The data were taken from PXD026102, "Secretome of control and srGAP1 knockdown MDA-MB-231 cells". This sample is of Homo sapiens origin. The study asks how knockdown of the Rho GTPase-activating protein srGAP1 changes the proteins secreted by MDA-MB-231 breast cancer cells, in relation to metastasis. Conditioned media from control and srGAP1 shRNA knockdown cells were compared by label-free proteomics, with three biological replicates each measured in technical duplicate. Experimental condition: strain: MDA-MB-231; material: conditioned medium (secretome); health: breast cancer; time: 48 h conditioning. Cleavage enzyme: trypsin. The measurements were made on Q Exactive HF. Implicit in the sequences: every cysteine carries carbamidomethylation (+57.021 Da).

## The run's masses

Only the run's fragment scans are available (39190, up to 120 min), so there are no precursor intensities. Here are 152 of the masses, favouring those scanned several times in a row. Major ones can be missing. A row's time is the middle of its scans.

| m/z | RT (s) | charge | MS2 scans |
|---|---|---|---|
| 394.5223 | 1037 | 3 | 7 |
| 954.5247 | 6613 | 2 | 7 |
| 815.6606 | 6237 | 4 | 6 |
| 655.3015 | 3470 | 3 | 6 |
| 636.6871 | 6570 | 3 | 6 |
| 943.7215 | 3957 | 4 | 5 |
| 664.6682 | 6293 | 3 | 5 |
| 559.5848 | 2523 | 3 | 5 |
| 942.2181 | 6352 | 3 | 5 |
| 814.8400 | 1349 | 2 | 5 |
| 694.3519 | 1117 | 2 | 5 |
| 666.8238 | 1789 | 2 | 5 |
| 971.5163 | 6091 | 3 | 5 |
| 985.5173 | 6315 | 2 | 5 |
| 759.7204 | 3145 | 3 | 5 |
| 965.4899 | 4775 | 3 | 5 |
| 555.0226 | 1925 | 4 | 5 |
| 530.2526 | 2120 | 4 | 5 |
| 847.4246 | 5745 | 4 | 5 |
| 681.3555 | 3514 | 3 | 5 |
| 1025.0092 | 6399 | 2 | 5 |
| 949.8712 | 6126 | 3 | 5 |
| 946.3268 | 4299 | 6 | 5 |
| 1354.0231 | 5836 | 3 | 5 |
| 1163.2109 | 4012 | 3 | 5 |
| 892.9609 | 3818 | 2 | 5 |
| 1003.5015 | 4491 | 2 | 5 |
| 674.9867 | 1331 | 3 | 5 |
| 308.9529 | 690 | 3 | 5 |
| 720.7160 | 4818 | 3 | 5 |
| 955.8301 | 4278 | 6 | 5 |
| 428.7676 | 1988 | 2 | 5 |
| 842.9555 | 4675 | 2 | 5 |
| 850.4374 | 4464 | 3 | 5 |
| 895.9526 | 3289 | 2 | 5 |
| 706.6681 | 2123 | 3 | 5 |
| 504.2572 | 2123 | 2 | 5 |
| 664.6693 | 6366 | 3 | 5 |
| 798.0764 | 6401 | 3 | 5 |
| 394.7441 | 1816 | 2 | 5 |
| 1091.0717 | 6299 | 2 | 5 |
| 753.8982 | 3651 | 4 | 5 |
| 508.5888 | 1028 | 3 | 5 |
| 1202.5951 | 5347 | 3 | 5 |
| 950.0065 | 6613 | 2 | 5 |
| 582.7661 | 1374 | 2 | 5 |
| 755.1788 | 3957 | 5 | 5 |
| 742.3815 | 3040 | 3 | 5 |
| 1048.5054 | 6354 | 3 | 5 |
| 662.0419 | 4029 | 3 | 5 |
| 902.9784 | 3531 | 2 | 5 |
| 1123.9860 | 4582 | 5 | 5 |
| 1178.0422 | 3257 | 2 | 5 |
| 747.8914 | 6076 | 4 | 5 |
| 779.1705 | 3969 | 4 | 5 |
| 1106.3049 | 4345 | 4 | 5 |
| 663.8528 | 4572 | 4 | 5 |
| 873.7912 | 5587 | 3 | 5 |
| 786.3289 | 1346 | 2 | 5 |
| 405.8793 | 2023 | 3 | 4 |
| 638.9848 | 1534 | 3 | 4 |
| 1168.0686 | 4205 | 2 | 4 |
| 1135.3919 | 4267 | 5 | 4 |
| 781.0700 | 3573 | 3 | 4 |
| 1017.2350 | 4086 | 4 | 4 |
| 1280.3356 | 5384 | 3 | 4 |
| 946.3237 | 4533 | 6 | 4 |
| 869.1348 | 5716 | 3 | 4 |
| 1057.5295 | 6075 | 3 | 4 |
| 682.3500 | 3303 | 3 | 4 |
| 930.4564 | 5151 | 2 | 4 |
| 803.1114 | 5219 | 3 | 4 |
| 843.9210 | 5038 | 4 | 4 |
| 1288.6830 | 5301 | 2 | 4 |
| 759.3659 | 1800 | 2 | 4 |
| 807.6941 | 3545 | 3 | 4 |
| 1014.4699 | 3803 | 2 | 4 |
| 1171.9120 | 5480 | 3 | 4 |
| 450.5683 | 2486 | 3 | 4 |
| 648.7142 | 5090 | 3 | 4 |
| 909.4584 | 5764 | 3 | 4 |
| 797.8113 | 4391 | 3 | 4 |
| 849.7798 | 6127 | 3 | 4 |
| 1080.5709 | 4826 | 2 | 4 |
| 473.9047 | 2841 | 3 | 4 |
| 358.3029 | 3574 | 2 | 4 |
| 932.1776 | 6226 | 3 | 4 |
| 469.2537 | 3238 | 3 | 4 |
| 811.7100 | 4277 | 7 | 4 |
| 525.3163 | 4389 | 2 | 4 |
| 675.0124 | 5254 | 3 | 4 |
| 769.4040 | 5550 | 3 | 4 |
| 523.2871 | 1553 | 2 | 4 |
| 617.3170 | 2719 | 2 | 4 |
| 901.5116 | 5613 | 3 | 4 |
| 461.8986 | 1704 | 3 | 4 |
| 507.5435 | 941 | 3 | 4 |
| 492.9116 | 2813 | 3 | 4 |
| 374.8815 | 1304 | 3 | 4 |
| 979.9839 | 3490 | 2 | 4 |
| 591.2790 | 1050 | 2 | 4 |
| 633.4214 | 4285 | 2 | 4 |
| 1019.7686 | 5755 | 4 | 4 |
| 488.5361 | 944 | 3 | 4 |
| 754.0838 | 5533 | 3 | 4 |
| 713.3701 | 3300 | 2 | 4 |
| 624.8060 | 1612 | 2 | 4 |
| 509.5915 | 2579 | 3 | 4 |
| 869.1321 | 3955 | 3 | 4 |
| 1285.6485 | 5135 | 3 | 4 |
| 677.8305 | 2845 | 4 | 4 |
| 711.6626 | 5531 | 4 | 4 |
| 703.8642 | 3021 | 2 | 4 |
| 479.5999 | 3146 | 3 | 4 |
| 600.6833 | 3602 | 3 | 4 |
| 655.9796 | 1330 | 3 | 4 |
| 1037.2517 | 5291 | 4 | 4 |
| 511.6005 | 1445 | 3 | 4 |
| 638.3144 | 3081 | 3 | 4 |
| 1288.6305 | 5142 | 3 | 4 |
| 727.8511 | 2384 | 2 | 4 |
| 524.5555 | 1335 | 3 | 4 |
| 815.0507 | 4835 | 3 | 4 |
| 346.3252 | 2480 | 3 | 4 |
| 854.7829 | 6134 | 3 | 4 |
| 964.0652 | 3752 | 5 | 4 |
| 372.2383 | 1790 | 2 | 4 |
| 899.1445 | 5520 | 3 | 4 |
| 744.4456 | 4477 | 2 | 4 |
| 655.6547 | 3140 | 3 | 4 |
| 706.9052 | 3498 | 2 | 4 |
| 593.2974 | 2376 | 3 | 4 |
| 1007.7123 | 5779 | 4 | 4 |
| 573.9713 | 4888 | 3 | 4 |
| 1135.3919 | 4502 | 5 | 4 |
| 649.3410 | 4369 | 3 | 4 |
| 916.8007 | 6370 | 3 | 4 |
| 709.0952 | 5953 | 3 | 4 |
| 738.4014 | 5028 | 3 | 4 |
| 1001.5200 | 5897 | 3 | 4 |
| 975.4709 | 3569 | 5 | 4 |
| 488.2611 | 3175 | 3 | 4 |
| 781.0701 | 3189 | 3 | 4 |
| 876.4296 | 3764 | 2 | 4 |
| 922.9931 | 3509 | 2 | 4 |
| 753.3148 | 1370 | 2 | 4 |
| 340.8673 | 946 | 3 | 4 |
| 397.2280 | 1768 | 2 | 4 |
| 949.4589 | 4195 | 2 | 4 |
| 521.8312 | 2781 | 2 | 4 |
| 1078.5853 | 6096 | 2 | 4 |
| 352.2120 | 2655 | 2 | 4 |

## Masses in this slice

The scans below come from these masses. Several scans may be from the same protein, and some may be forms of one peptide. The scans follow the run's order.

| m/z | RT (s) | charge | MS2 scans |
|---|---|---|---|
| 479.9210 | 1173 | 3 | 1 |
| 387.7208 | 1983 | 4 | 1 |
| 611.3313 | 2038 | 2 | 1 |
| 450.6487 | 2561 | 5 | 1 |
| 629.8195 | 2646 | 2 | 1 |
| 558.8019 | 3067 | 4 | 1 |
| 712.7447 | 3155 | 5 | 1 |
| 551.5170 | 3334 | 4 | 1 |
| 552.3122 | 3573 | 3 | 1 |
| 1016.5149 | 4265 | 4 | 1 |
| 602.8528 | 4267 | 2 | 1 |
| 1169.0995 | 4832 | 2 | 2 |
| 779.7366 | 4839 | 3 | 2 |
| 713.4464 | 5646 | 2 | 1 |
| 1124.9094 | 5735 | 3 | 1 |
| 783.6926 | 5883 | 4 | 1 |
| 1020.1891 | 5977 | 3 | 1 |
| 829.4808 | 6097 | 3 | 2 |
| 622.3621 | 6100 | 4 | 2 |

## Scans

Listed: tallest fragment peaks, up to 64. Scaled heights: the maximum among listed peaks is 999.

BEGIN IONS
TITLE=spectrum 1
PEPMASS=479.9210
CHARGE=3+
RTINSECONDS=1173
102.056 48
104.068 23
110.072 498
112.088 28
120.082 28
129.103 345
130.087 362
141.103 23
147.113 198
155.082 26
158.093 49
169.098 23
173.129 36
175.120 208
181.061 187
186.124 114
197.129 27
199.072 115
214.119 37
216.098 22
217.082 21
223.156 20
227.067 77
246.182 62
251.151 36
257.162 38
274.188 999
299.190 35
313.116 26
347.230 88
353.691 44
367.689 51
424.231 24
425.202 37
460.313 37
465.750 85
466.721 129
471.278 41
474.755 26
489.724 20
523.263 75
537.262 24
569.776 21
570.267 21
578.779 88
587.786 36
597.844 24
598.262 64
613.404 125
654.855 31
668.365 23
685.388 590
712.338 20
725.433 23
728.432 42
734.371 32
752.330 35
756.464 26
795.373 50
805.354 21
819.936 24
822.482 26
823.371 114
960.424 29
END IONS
Putative peptide: EDSQRPGAHLTVK
Probability correct: 99%
Peak annotations:
110.07: H immonium
130.09: y1-NH3
129.10: y1-H2O
147.11: y1
823.37: b8-H2O
347.23: y3
227.07: b2-H2O
598.26: b5-H2O
246.18: y2
102.06: a1
460.31: y4
587.79: b11-H2O²⁺
752.33: b7-H2O
299.19: y5²⁺
654.86: y12²⁺
960.42: b9-H2O
112.09: R-NH3 immonium
822.48: y8
537.26: b10-H2O²⁺
725.43: y7
217.08: a2
489.72: b9²⁺

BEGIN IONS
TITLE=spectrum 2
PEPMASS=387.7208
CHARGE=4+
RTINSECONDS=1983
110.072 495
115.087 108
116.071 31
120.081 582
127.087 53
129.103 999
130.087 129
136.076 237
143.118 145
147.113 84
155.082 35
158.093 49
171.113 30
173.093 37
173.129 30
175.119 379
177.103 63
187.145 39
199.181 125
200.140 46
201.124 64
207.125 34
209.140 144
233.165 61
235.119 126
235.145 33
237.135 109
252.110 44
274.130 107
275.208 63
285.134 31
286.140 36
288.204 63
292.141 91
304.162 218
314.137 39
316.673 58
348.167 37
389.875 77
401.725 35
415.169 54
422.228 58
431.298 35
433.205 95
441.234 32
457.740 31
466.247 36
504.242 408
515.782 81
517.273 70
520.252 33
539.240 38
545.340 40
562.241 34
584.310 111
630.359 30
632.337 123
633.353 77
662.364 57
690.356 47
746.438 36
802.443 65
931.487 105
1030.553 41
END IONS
Putative peptide: LLGPHVEGLKAEER
Probability correct: 99%
Peak annotations:
110.07: H immonium
504.24: y4
175.12: y1
304.16: y2
199.18: a2
632.34: y5
584.31: y10²⁺
931.49: y8
433.21: y3
292.14: GPH internal
515.78: y9²⁺
389.88: y10³⁺
802.44: y7
422.23: y11³⁺
316.67: y5²⁺
158.09: y1-NH3
1030.55: y9
466.25: y8²⁺
286.14: VEG internal
401.73: y7²⁺
520.25: PHVEG internal
441.23: y12³⁺

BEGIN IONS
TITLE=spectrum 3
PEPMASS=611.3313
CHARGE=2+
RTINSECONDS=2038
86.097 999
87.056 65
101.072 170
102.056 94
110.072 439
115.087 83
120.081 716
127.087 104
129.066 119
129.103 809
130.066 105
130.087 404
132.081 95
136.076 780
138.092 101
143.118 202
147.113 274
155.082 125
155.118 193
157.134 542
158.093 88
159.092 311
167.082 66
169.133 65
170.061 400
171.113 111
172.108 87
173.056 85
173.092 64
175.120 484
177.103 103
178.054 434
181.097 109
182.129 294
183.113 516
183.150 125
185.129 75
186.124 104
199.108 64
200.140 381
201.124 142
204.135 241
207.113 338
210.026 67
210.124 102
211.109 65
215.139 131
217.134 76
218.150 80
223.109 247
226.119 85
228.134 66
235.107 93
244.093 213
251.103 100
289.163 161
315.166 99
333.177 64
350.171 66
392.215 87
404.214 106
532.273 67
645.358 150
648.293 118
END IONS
Putative peptide: QVSYVIQAEGK
Probability correct: 99%
Peak annotations:
86.10: L/I immonium
129.10: y1-H2O
136.08: Y immonium
130.09: y1-NH3
200.14: a2
147.11: y1
204.14: y2
101.07: a1
645.36: y6
404.21: y4
186.12: y2-H2O
210.12: b2-H2O
315.17: b3
102.06: E immonium
532.27: y5
228.13: b2
350.17: VSY internal
211.11: b2-NH3
333.18: y3

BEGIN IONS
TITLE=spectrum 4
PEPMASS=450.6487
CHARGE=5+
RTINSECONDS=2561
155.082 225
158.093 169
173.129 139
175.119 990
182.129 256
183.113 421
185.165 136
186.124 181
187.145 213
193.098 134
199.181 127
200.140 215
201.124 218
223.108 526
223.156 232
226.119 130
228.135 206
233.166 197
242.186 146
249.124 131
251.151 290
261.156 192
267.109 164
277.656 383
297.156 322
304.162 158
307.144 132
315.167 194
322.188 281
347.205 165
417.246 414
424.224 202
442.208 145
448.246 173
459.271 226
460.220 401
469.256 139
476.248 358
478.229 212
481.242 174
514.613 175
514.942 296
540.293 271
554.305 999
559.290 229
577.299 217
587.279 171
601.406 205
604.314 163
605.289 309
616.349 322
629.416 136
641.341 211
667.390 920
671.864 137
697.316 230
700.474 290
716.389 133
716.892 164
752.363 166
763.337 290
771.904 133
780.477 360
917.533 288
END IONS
Putative peptide: QVSYVIQAEGKEHIIHLER
Probability correct: 99%
Peak annotations:
554.31: y4
175.12: y1
667.39: y5
417.25: y3
460.22: b4-H2O
277.66: y4²⁺
780.48: y6
616.35: y10²⁺
297.16: b3-H2O
251.15: HI internal
917.53: y7
223.16: HI-CO internal
559.29: b5-H2O
459.27: y7²⁺
577.30: b5
200.14: a2
478.23: b4
228.14: b2
315.17: b3
186.12: GK internal
158.09: y1-NH3
267.11: EH internal
716.89: y12²⁺ M+1
304.16: y2
671.86: y11-H2O²⁺
716.39: y12²⁺
771.90: y13-NH3²⁺
Probably co-isolated: LKELIFEETAR [z=3] - b2 242.19, y3 347.21, y4 476.25, y5 605.29, y6 752.36

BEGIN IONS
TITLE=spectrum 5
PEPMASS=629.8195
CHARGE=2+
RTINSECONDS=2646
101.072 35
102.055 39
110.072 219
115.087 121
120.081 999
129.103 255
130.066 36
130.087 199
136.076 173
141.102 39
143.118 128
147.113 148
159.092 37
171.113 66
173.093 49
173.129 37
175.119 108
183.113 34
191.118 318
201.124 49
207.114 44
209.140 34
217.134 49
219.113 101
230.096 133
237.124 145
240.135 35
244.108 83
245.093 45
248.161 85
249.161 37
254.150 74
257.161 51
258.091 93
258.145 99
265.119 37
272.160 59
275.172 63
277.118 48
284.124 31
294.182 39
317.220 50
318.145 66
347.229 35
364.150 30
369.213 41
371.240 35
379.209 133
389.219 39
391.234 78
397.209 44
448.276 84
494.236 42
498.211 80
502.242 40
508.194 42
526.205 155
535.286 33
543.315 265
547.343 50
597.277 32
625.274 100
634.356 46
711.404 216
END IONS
Putative peptide: FN(-17.03)GSHVVGSPFK
Probability correct: 70%
Peak annotations:
120.08: F immonium
129.10: y1-H2O
110.07: H immonium
130.09: y1-NH3
526.21: b5
147.11: y1
625.27: b6
498.21: a5
391.23: y3
634.36: y6
245.09: b2
508.19: b5-H2O
294.18: y2
535.29: y5
597.28: a6

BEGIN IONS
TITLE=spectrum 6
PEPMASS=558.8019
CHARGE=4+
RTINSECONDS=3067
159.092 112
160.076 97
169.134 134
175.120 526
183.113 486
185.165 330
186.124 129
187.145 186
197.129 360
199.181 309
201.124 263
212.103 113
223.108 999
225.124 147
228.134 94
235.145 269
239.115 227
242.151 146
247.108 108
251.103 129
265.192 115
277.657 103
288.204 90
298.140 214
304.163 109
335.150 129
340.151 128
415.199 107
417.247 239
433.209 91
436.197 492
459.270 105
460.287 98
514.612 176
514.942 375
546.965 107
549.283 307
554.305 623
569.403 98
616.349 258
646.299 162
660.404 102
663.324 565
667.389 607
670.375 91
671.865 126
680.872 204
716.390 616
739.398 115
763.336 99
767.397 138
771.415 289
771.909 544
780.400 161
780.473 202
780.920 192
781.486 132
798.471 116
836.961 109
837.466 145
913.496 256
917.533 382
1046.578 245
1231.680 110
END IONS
Relative to scan 4, this peptide measures about 17.03 Da lighter. The peaks in common include scan 4's y4, y4²⁺, y5, y6, y7, y7²⁺, y10²⁺ and y12²⁺. Moved by the same mass: that scan's b3 to 298.14.
Putative peptide: (-17.03)-QVSYVIQAEGKEHIIHLER
Probability correct: 99%
Peak annotations:
223.11: SY-CO internal
554.31: y4
716.39: y12²⁺
667.39: y5
771.91: y13-NH3²⁺
175.12: y1
183.11: a2
917.53: y7
771.42: y13-H2O²⁺
616.35: y10²⁺
1046.58: y8
417.25: y3
298.14: b3
680.87: y11²⁺
780.47: y6
242.15: IQ internal
837.47: y14²⁺ M+1
186.12: GK internal
251.10: SY internal
671.87: y11-H2O²⁺
836.96: y14²⁺
304.16: y2
459.27: y7²⁺
277.66: y4²⁺

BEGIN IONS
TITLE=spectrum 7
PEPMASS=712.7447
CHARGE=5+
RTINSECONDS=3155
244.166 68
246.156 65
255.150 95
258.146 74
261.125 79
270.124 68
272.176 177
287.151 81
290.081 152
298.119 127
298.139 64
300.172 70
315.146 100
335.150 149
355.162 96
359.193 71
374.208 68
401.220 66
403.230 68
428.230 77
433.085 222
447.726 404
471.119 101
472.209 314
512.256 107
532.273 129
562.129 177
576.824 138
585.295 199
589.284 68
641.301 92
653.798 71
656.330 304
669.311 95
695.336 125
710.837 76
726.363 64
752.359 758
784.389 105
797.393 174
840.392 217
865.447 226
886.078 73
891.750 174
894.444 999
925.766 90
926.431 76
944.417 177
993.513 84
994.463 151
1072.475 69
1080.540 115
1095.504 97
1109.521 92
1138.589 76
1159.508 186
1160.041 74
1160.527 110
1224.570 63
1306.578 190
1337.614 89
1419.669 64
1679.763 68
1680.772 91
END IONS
Putative peptide: SSALQWLTPEQTSGKEHPYLFSQCQAIHCR
Probability correct: 99%
Peak annotations:
472.21: y3
656.33: y5
840.39: y13²⁺
585.30: y4
1306.58: y10
1159.51: y9
944.42: y7
891.75: y22³⁺
335.15: y2
695.34: y29⁵⁺
784.39: y6
355.16: PEQ internal
1109.52: y18²⁺
428.23: LQW internal
1160.04: y19²⁺
359.19: b4
653.80: y10²⁺
1072.48: y8
374.21: PYL internal
401.22: WLT internal
1419.67: y11

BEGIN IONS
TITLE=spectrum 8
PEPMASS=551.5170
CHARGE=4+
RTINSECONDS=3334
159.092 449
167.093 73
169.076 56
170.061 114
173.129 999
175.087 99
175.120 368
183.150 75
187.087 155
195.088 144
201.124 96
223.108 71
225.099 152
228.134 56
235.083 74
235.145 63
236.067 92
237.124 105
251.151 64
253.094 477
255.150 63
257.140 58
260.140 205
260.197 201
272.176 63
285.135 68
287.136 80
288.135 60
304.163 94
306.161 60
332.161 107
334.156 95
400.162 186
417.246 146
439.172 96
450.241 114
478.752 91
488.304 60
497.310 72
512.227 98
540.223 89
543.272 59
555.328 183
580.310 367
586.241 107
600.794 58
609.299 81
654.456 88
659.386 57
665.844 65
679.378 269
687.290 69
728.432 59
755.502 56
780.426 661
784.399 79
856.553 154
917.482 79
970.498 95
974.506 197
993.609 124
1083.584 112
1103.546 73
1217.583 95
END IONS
Putative peptide: TWDHFWLNEGHTVYLER
Probability correct: 99%
Peak annotations:
173.13: TV-CO internal
780.43: y6
253.09: DH internal
159.09: W immonium
175.12: y1
580.31: y4
679.38: y5
260.14: a2
974.51: y8
400.16: DHF internal
225.10: DH-CO internal
417.25: y3
195.09: GH internal
450.24: y7-H2O²⁺
586.24: WDHF internal
512.23: a4
201.12: TV internal
439.17: WDH internal
334.16: FW internal
1217.58: y10
304.16: y2
478.75: y8-H2O²⁺
540.22: b4
609.30: y10²⁺
287.14: y2-NH3
917.48: y7
167.09: GH-CO internal
1103.55: y9
687.29: b5
285.14: HF internal
665.84: y11²⁺
288.14: b2
306.16: FW-CO internal
543.27: y9-H2O²⁺
257.14: HF-CO internal
600.79: y10-NH3²⁺
228.13: LN internal

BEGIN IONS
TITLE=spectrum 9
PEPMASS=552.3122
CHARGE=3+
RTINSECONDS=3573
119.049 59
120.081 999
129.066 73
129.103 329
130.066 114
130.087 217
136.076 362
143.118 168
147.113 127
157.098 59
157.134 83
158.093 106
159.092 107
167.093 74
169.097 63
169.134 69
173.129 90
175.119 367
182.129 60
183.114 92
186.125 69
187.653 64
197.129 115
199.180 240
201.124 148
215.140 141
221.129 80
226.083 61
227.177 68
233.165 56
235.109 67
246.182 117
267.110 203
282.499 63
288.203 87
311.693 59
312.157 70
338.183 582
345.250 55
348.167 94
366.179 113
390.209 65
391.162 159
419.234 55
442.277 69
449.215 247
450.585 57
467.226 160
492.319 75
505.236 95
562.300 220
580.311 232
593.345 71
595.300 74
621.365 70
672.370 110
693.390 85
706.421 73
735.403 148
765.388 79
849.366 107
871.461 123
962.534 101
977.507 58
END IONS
Putative peptide: HEVTILGGLNEFVVK
Probability correct: 99%
Peak annotations:
120.08: F immonium
338.18: a3
129.10: y1-H2O
449.22: b4-H2O
199.18: IL-CO internal
580.31: b5
562.30: b5-H2O
130.09: y1-NH3
267.11: b2
467.23: b4
391.16: NEF internal
201.12: VT internal
735.40: y6
215.14: TI internal
147.11: y1
246.18: y2
197.13: TI-H2O internal
366.18: b3
962.53: y9
348.17: b3-H2O
183.11: VT-H2O internal
173.13: y3²⁺
693.39: b6
492.32: y4
621.37: y5
227.18: IL internal
345.25: y3

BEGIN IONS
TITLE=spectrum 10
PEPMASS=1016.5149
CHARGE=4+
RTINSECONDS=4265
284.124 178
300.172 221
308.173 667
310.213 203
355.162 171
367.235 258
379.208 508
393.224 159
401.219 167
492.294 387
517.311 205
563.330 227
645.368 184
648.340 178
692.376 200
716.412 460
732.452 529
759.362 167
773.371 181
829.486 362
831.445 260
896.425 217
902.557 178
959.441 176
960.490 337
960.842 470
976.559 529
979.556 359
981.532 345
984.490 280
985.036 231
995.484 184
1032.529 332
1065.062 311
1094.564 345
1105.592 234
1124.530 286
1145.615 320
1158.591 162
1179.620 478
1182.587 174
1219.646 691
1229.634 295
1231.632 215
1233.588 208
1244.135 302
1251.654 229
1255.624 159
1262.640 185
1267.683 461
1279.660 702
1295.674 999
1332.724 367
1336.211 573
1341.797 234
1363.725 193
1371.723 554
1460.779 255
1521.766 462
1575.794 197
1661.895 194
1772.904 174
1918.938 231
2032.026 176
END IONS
Putative peptide: WITAKEDDLNSFNATDLKDLSSHQLNEFLAQTLQR as its M+1 isotope
Probability correct: 60%
Alternative assignments: WITAKEDDLNSFNATDLKDLSSHQ(+0.98)LNEFLAQTLQR [15%]; WITAKEDDLNSFN(+0.98)ATDLKDLSSHQLNEFLAQTLQR [10%]; WITAKEDDLN(+0.98)SFNATDLKDLSSHQLNEFLAQTLQR [10%]
Peak annotations for the leading candidate:
1219.65: y10
976.56: y8
379.21: HQL internal
716.41: y6
1332.72: y11
829.49: y7
1460.78: y12
1105.59: y9
300.17: b2
517.31: y4
645.37: y5
959.44: b8
1182.59: b31³⁺
401.22: b3
759.36: b13-NH3²⁺

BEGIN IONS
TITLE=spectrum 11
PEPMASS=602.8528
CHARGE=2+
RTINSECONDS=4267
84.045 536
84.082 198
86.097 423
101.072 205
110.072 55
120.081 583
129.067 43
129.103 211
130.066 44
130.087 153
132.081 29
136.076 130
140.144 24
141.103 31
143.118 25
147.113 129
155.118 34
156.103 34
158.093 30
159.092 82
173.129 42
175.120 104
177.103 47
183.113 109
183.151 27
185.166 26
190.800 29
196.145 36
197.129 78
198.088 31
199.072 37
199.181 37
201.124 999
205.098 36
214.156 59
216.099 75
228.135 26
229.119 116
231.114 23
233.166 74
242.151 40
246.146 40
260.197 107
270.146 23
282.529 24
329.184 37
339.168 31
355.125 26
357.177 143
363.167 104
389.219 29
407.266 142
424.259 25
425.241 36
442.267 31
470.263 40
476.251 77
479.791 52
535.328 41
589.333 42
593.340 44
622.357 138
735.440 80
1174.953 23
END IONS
Putative peptide: DLQLLSQFLK
Probability correct: 99%
Peak annotations:
201.12: a2
120.08: F immonium
84.05: Q-NH3 immonium
86.10: L/I immonium
129.10: y1-H2O
101.07: Q immonium
84.08: K-NH3 immonium
130.09: y1-NH3
357.18: b3
407.27: y3
622.36: y5
147.11: y1
229.12: b2
260.20: y2
363.17: SQF internal
735.44: y6
476.25: LSQF internal
216.10: SQ internal
214.16: LQ-CO internal
479.79: y8-H2O²⁺
535.33: y4
242.15: LQ internal
470.26: b4
329.18: a3
198.09: SQ-H2O internal
339.17: b3-H2O
442.27: a4
389.22: QFL internal

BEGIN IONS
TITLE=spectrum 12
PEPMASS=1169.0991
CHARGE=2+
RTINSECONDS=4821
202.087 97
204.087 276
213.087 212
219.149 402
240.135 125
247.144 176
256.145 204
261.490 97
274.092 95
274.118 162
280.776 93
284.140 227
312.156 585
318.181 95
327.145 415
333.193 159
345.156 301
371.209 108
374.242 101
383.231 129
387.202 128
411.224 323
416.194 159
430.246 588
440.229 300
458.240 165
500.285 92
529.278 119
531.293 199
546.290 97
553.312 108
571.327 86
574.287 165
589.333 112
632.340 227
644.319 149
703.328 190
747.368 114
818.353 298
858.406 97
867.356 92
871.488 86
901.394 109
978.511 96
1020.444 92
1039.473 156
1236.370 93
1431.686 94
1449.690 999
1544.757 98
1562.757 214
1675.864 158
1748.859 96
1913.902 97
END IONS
Putative peptide: FVASWALLPDVVYEDTTPWK
Probability correct: 98%
Peak annotations:
1449.69: y12
430.25: y3
312.16: PDV internal
327.15: ASW-H2O internal
219.15: a2
411.22: PDVV internal
345.16: ASW internal
632.34: y5
531.29: y4
703.33: PDVVYE internal
247.14: b2
574.29: PDVVY internal
458.24: SWAL internal
333.19: y2
416.19: ASWA internal
1675.86: y14
1039.47: y8
644.32: b6-H2O
387.20: b4-H2O
747.37: y6
371.21: WAL internal
1544.76: y13-H2O
858.41: y7-H2O
318.18: b3
1431.69: y12-H2O

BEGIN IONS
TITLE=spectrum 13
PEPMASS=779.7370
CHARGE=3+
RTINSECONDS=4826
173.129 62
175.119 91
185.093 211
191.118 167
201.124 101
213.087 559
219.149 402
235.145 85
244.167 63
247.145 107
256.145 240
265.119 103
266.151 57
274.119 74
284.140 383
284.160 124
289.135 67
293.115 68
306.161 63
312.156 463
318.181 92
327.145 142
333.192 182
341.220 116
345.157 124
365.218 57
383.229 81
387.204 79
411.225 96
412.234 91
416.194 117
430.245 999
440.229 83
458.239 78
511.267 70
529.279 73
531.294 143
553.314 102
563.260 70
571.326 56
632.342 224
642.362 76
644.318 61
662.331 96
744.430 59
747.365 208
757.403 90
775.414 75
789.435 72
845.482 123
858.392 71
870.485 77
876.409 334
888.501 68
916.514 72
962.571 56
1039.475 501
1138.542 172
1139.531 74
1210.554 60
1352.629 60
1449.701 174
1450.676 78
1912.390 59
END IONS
The same neutral mass as scan 12, at another charge and at about the same time. Recurring here: that scan's b3, y2, y3, y4, y5, y6, y8 and y12.
Putative peptide: FVASWALLPDVVYEDTTPWK
Probability correct: 99%
Peak annotations:
430.25: y3
213.09: PD internal
1039.48: y8
312.16: PDV internal
219.15: a2
284.14: PW internal
876.41: y7
256.15: PW-CO internal
632.34: y5
185.09: PD-CO internal
747.37: y6
333.19: y2
1449.70: y12
1138.54: y9
531.29: y4
327.15: ASW-H2O internal
345.16: ASW internal
416.19: ASWA internal
247.15: b2
265.12: YE-CO internal
662.33: b6
411.23: PDVV internal
318.18: b3
412.23: y3-H2O
757.40: b7-H2O
387.20: b4-H2O
458.24: SWAL internal
870.49: b8-H2O
775.41: b7
274.12: SW internal
858.39: y7-H2O
888.50: b8
293.12: YE internal
644.32: b6-H2O
1352.63: y11
266.15: y4²⁺

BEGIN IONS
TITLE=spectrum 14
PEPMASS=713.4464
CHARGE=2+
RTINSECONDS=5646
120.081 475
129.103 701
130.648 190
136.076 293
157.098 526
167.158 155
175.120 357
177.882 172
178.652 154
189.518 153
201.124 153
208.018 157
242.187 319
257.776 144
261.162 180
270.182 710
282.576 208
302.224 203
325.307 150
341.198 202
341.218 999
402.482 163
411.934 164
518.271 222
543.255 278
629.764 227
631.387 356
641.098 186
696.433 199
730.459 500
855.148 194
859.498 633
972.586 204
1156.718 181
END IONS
Putative peptide: (+43.01)-LIALLEVLSQKR
Probability correct: 85%
Peak annotations:
341.22: b3
270.18: b2
129.10: a1
859.50: y7
157.10: b1
730.46: y6
175.12: y1
631.39: y5
242.19: a2
972.59: y8
696.43: b6
1156.72: y10
201.12: LS internal

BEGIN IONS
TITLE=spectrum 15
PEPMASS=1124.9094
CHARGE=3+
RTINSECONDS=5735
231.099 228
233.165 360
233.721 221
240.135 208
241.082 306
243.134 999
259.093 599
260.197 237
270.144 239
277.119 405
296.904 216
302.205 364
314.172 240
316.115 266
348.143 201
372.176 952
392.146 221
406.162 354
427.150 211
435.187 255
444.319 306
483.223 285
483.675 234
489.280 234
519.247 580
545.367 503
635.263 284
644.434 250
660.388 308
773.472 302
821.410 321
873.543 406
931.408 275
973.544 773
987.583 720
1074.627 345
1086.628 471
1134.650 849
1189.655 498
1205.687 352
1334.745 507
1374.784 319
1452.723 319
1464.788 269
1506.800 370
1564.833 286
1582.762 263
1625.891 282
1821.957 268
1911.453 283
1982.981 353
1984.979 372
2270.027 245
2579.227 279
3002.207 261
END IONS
Putative peptide: IEEFLSSFEEKIENLTEEAFNTQVTALIK
Probability correct: 99%
Peak annotations:
243.13: b2
372.18: b3
1134.65: y10
987.58: y9
519.25: b4
1334.75: y12
545.37: y5
873.54: y8
406.16: EEF internal
1205.69: y11
1452.72: b12
444.32: y4
1564.83: y14
644.43: y6
260.20: y2

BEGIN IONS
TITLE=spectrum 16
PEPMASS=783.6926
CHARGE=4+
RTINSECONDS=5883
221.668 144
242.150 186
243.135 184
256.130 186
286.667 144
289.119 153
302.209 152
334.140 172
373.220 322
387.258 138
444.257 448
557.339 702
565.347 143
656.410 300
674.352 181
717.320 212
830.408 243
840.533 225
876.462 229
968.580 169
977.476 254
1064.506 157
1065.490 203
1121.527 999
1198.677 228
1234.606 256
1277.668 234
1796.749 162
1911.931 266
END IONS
Putative peptide: TATFAISILQQLEIEFKETQALVLAPTR
Probability correct: 90%
Peak annotations:
557.34: y5
444.26: y4
373.22: y3
656.41: y6
1198.68: y11
840.53: y8
256.13: b3-H2O
674.35: b7-H2O
968.58: y9

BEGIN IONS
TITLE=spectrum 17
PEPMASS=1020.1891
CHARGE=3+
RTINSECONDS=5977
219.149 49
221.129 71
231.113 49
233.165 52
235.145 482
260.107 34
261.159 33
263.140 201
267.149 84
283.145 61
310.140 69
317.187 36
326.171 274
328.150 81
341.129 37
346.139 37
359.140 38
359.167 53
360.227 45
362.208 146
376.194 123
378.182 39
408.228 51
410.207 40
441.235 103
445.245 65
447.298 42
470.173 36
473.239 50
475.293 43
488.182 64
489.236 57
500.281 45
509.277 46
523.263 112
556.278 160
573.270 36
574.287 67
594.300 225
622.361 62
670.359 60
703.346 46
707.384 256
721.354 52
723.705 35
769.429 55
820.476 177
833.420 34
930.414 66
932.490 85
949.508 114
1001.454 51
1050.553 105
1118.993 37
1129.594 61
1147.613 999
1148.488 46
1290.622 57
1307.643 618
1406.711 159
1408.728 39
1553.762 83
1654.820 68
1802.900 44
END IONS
Putative peptide: YVVLFFYPLDFTFVCPTEIIAFSNR
Probability correct: 99%
Peak annotations:
1147.61: y10
1307.64: y11
235.15: a2
326.17: PLD internal
707.38: y6
594.30: y5
263.14: b2
820.48: y7
1406.71: y12
362.21: b3
376.19: y3
949.51: y8
523.26: y4
1050.55: y9
441.24: PTEI internal
932.49: b7
328.15: PTE internal
310.14: PTE-H2O internal
1654.82: y14
574.29: PLDFT internal
488.18: CPTE internal
622.36: b5
1129.59: y10-H2O
489.24: YPLD internal
1290.62: y11-NH3
769.43: b6
359.17: y3-NH3
233.17: LF-CO internal
721.35: PLDFTF internal
408.23: LFF internal
473.24: PLDF internal
360.23: VLF internal
475.29: b4
447.30: a4
359.14: CPT internal
341.13: CPT-H2O internal
260.11: VC internal
261.16: LF internal

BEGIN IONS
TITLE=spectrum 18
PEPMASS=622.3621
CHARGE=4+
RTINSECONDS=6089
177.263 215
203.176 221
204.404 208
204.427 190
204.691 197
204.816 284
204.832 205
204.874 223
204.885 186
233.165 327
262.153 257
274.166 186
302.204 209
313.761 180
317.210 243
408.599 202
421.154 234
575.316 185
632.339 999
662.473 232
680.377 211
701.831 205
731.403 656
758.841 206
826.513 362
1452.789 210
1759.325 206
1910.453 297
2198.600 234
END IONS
Putative peptide: FIQKVPIPCYLIALVVGALESR
Probability correct: 90%
Peak annotations:
632.34: y6
731.40: y7
826.51: b7
233.17: a2
262.15: y2
421.15: PCY internal
680.38: b11²⁺
575.32: y5

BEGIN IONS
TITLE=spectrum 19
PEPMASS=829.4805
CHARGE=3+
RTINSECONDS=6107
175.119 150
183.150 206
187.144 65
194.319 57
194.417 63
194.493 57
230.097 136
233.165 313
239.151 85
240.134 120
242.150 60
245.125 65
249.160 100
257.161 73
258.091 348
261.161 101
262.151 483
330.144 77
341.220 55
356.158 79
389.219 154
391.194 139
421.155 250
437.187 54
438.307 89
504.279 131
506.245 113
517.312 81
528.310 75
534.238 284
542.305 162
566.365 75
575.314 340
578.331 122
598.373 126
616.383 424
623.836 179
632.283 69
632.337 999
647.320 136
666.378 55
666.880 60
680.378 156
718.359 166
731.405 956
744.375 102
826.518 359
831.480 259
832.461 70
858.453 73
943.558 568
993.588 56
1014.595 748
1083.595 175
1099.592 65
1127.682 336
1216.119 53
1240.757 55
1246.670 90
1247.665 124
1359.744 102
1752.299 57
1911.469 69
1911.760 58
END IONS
The same neutral mass as scan 18, at another charge and at about the same time. The peaks in common include that scan's b7, b11²⁺, y2, y5, y6 and y7.
Putative peptide: FIQKVPIPCYLIALVVGALESR
Probability correct: 99%
Peak annotations:
632.34: y6
731.41: y7
1014.60: y10
943.56: y9
262.15: y2
616.38: b5
826.52: b7
258.09: PC internal
575.31: y5
1127.68: y11
233.17: a2
534.24: IPCY internal
421.16: PCY internal
623.84: b10²⁺
1083.60: b9
718.36: PCYLIA internal
542.31: b9²⁺
680.38: b11²⁺
389.22: b3
175.12: y1
391.19: y3
647.32: PCYLI internal
230.10: PC-CO internal
504.28: y4
598.37: b5-H2O
1247.67: b10 M+1
744.38: PIPCYL internal
1359.74: b11
261.16: b2
1246.67: b10
438.31: KVPI internal
517.31: b4
257.16: QK internal
245.13: y2-NH3
242.15: IQ internal
1240.76: y12
341.22: VGAL internal
437.19: CYL internal

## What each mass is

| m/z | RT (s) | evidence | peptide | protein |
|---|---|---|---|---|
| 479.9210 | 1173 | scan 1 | EDSQRPGAHLTVK | HNRNPA1 (or a close relative) |
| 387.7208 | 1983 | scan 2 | LLGPHVEGLKAEER | MSLN |
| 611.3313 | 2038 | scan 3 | QVSYVIQAEGK | ADAM9 |
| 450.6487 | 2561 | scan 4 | QVSYVIQAEGKEHIIHLER | ADAM9 |
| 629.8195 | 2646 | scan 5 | FN(-17.03)GSHVVGSPFK (uncertain) | FLNB, if the peptide is right |
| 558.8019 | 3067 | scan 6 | (-17.03)-QVSYVIQAEGKEHIIHLER | ADAM9 |
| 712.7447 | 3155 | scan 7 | SSALQWLTPEQTSGKEHPYLFSQCQAIHCR | LTA4H |
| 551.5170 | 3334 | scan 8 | TWDHFWLNEGHTVYLER | LTA4H |
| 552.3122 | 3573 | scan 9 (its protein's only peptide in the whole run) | HEVTILGGLNEFVVK | UBE2H (rests on one peptide) |
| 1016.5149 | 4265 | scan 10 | WITAKEDDLNSFNATDLKDLSSHQLNEFLAQTLQR as its M+1 isotope (uncertain) | LTA4H |
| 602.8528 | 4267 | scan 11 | DLQLLSQFLK | ADGRG1 |
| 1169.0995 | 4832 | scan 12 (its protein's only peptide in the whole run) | FVASWALLPDVVYEDTTPWK | OLFML2A (rests on one peptide) |
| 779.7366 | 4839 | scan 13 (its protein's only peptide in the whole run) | FVASWALLPDVVYEDTTPWK | OLFML2A (rests on one peptide) |
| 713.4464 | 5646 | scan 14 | (+43.01)-LIALLEVLSQKR | FLNB (or a close relative) |
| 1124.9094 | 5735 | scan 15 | IEEFLSSFEEKIENLTEEAFNTQVTALIK | NRDC |
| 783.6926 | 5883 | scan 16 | TATFAISILQQLEIEFKETQALVLAPTR | EIF4A2 |
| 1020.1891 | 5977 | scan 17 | YVVLFFYPLDFTFVCPTEIIAFSNR | PRDX2 |
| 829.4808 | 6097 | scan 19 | FIQKVPIPCYLIALVVGALESR | LTA4H |
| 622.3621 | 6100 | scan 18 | FIQKVPIPCYLIALVVGALESR | LTA4H |

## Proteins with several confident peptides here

- Scans 3, 4 and 6: 2 peptides of Disintegrin and metalloproteinase domain-containing protein 9 (ADAM9, Q13443). These scans cover residues 65-83 of its 819 residues.
- Scans 7, 8, 10, 18 and 19: 4 peptides of Leukotriene A-4 hydrolase (LTA4H, P09960). These scans cover residues 113-142, 192-213, 311-327 and 476-510 of its 611 residues.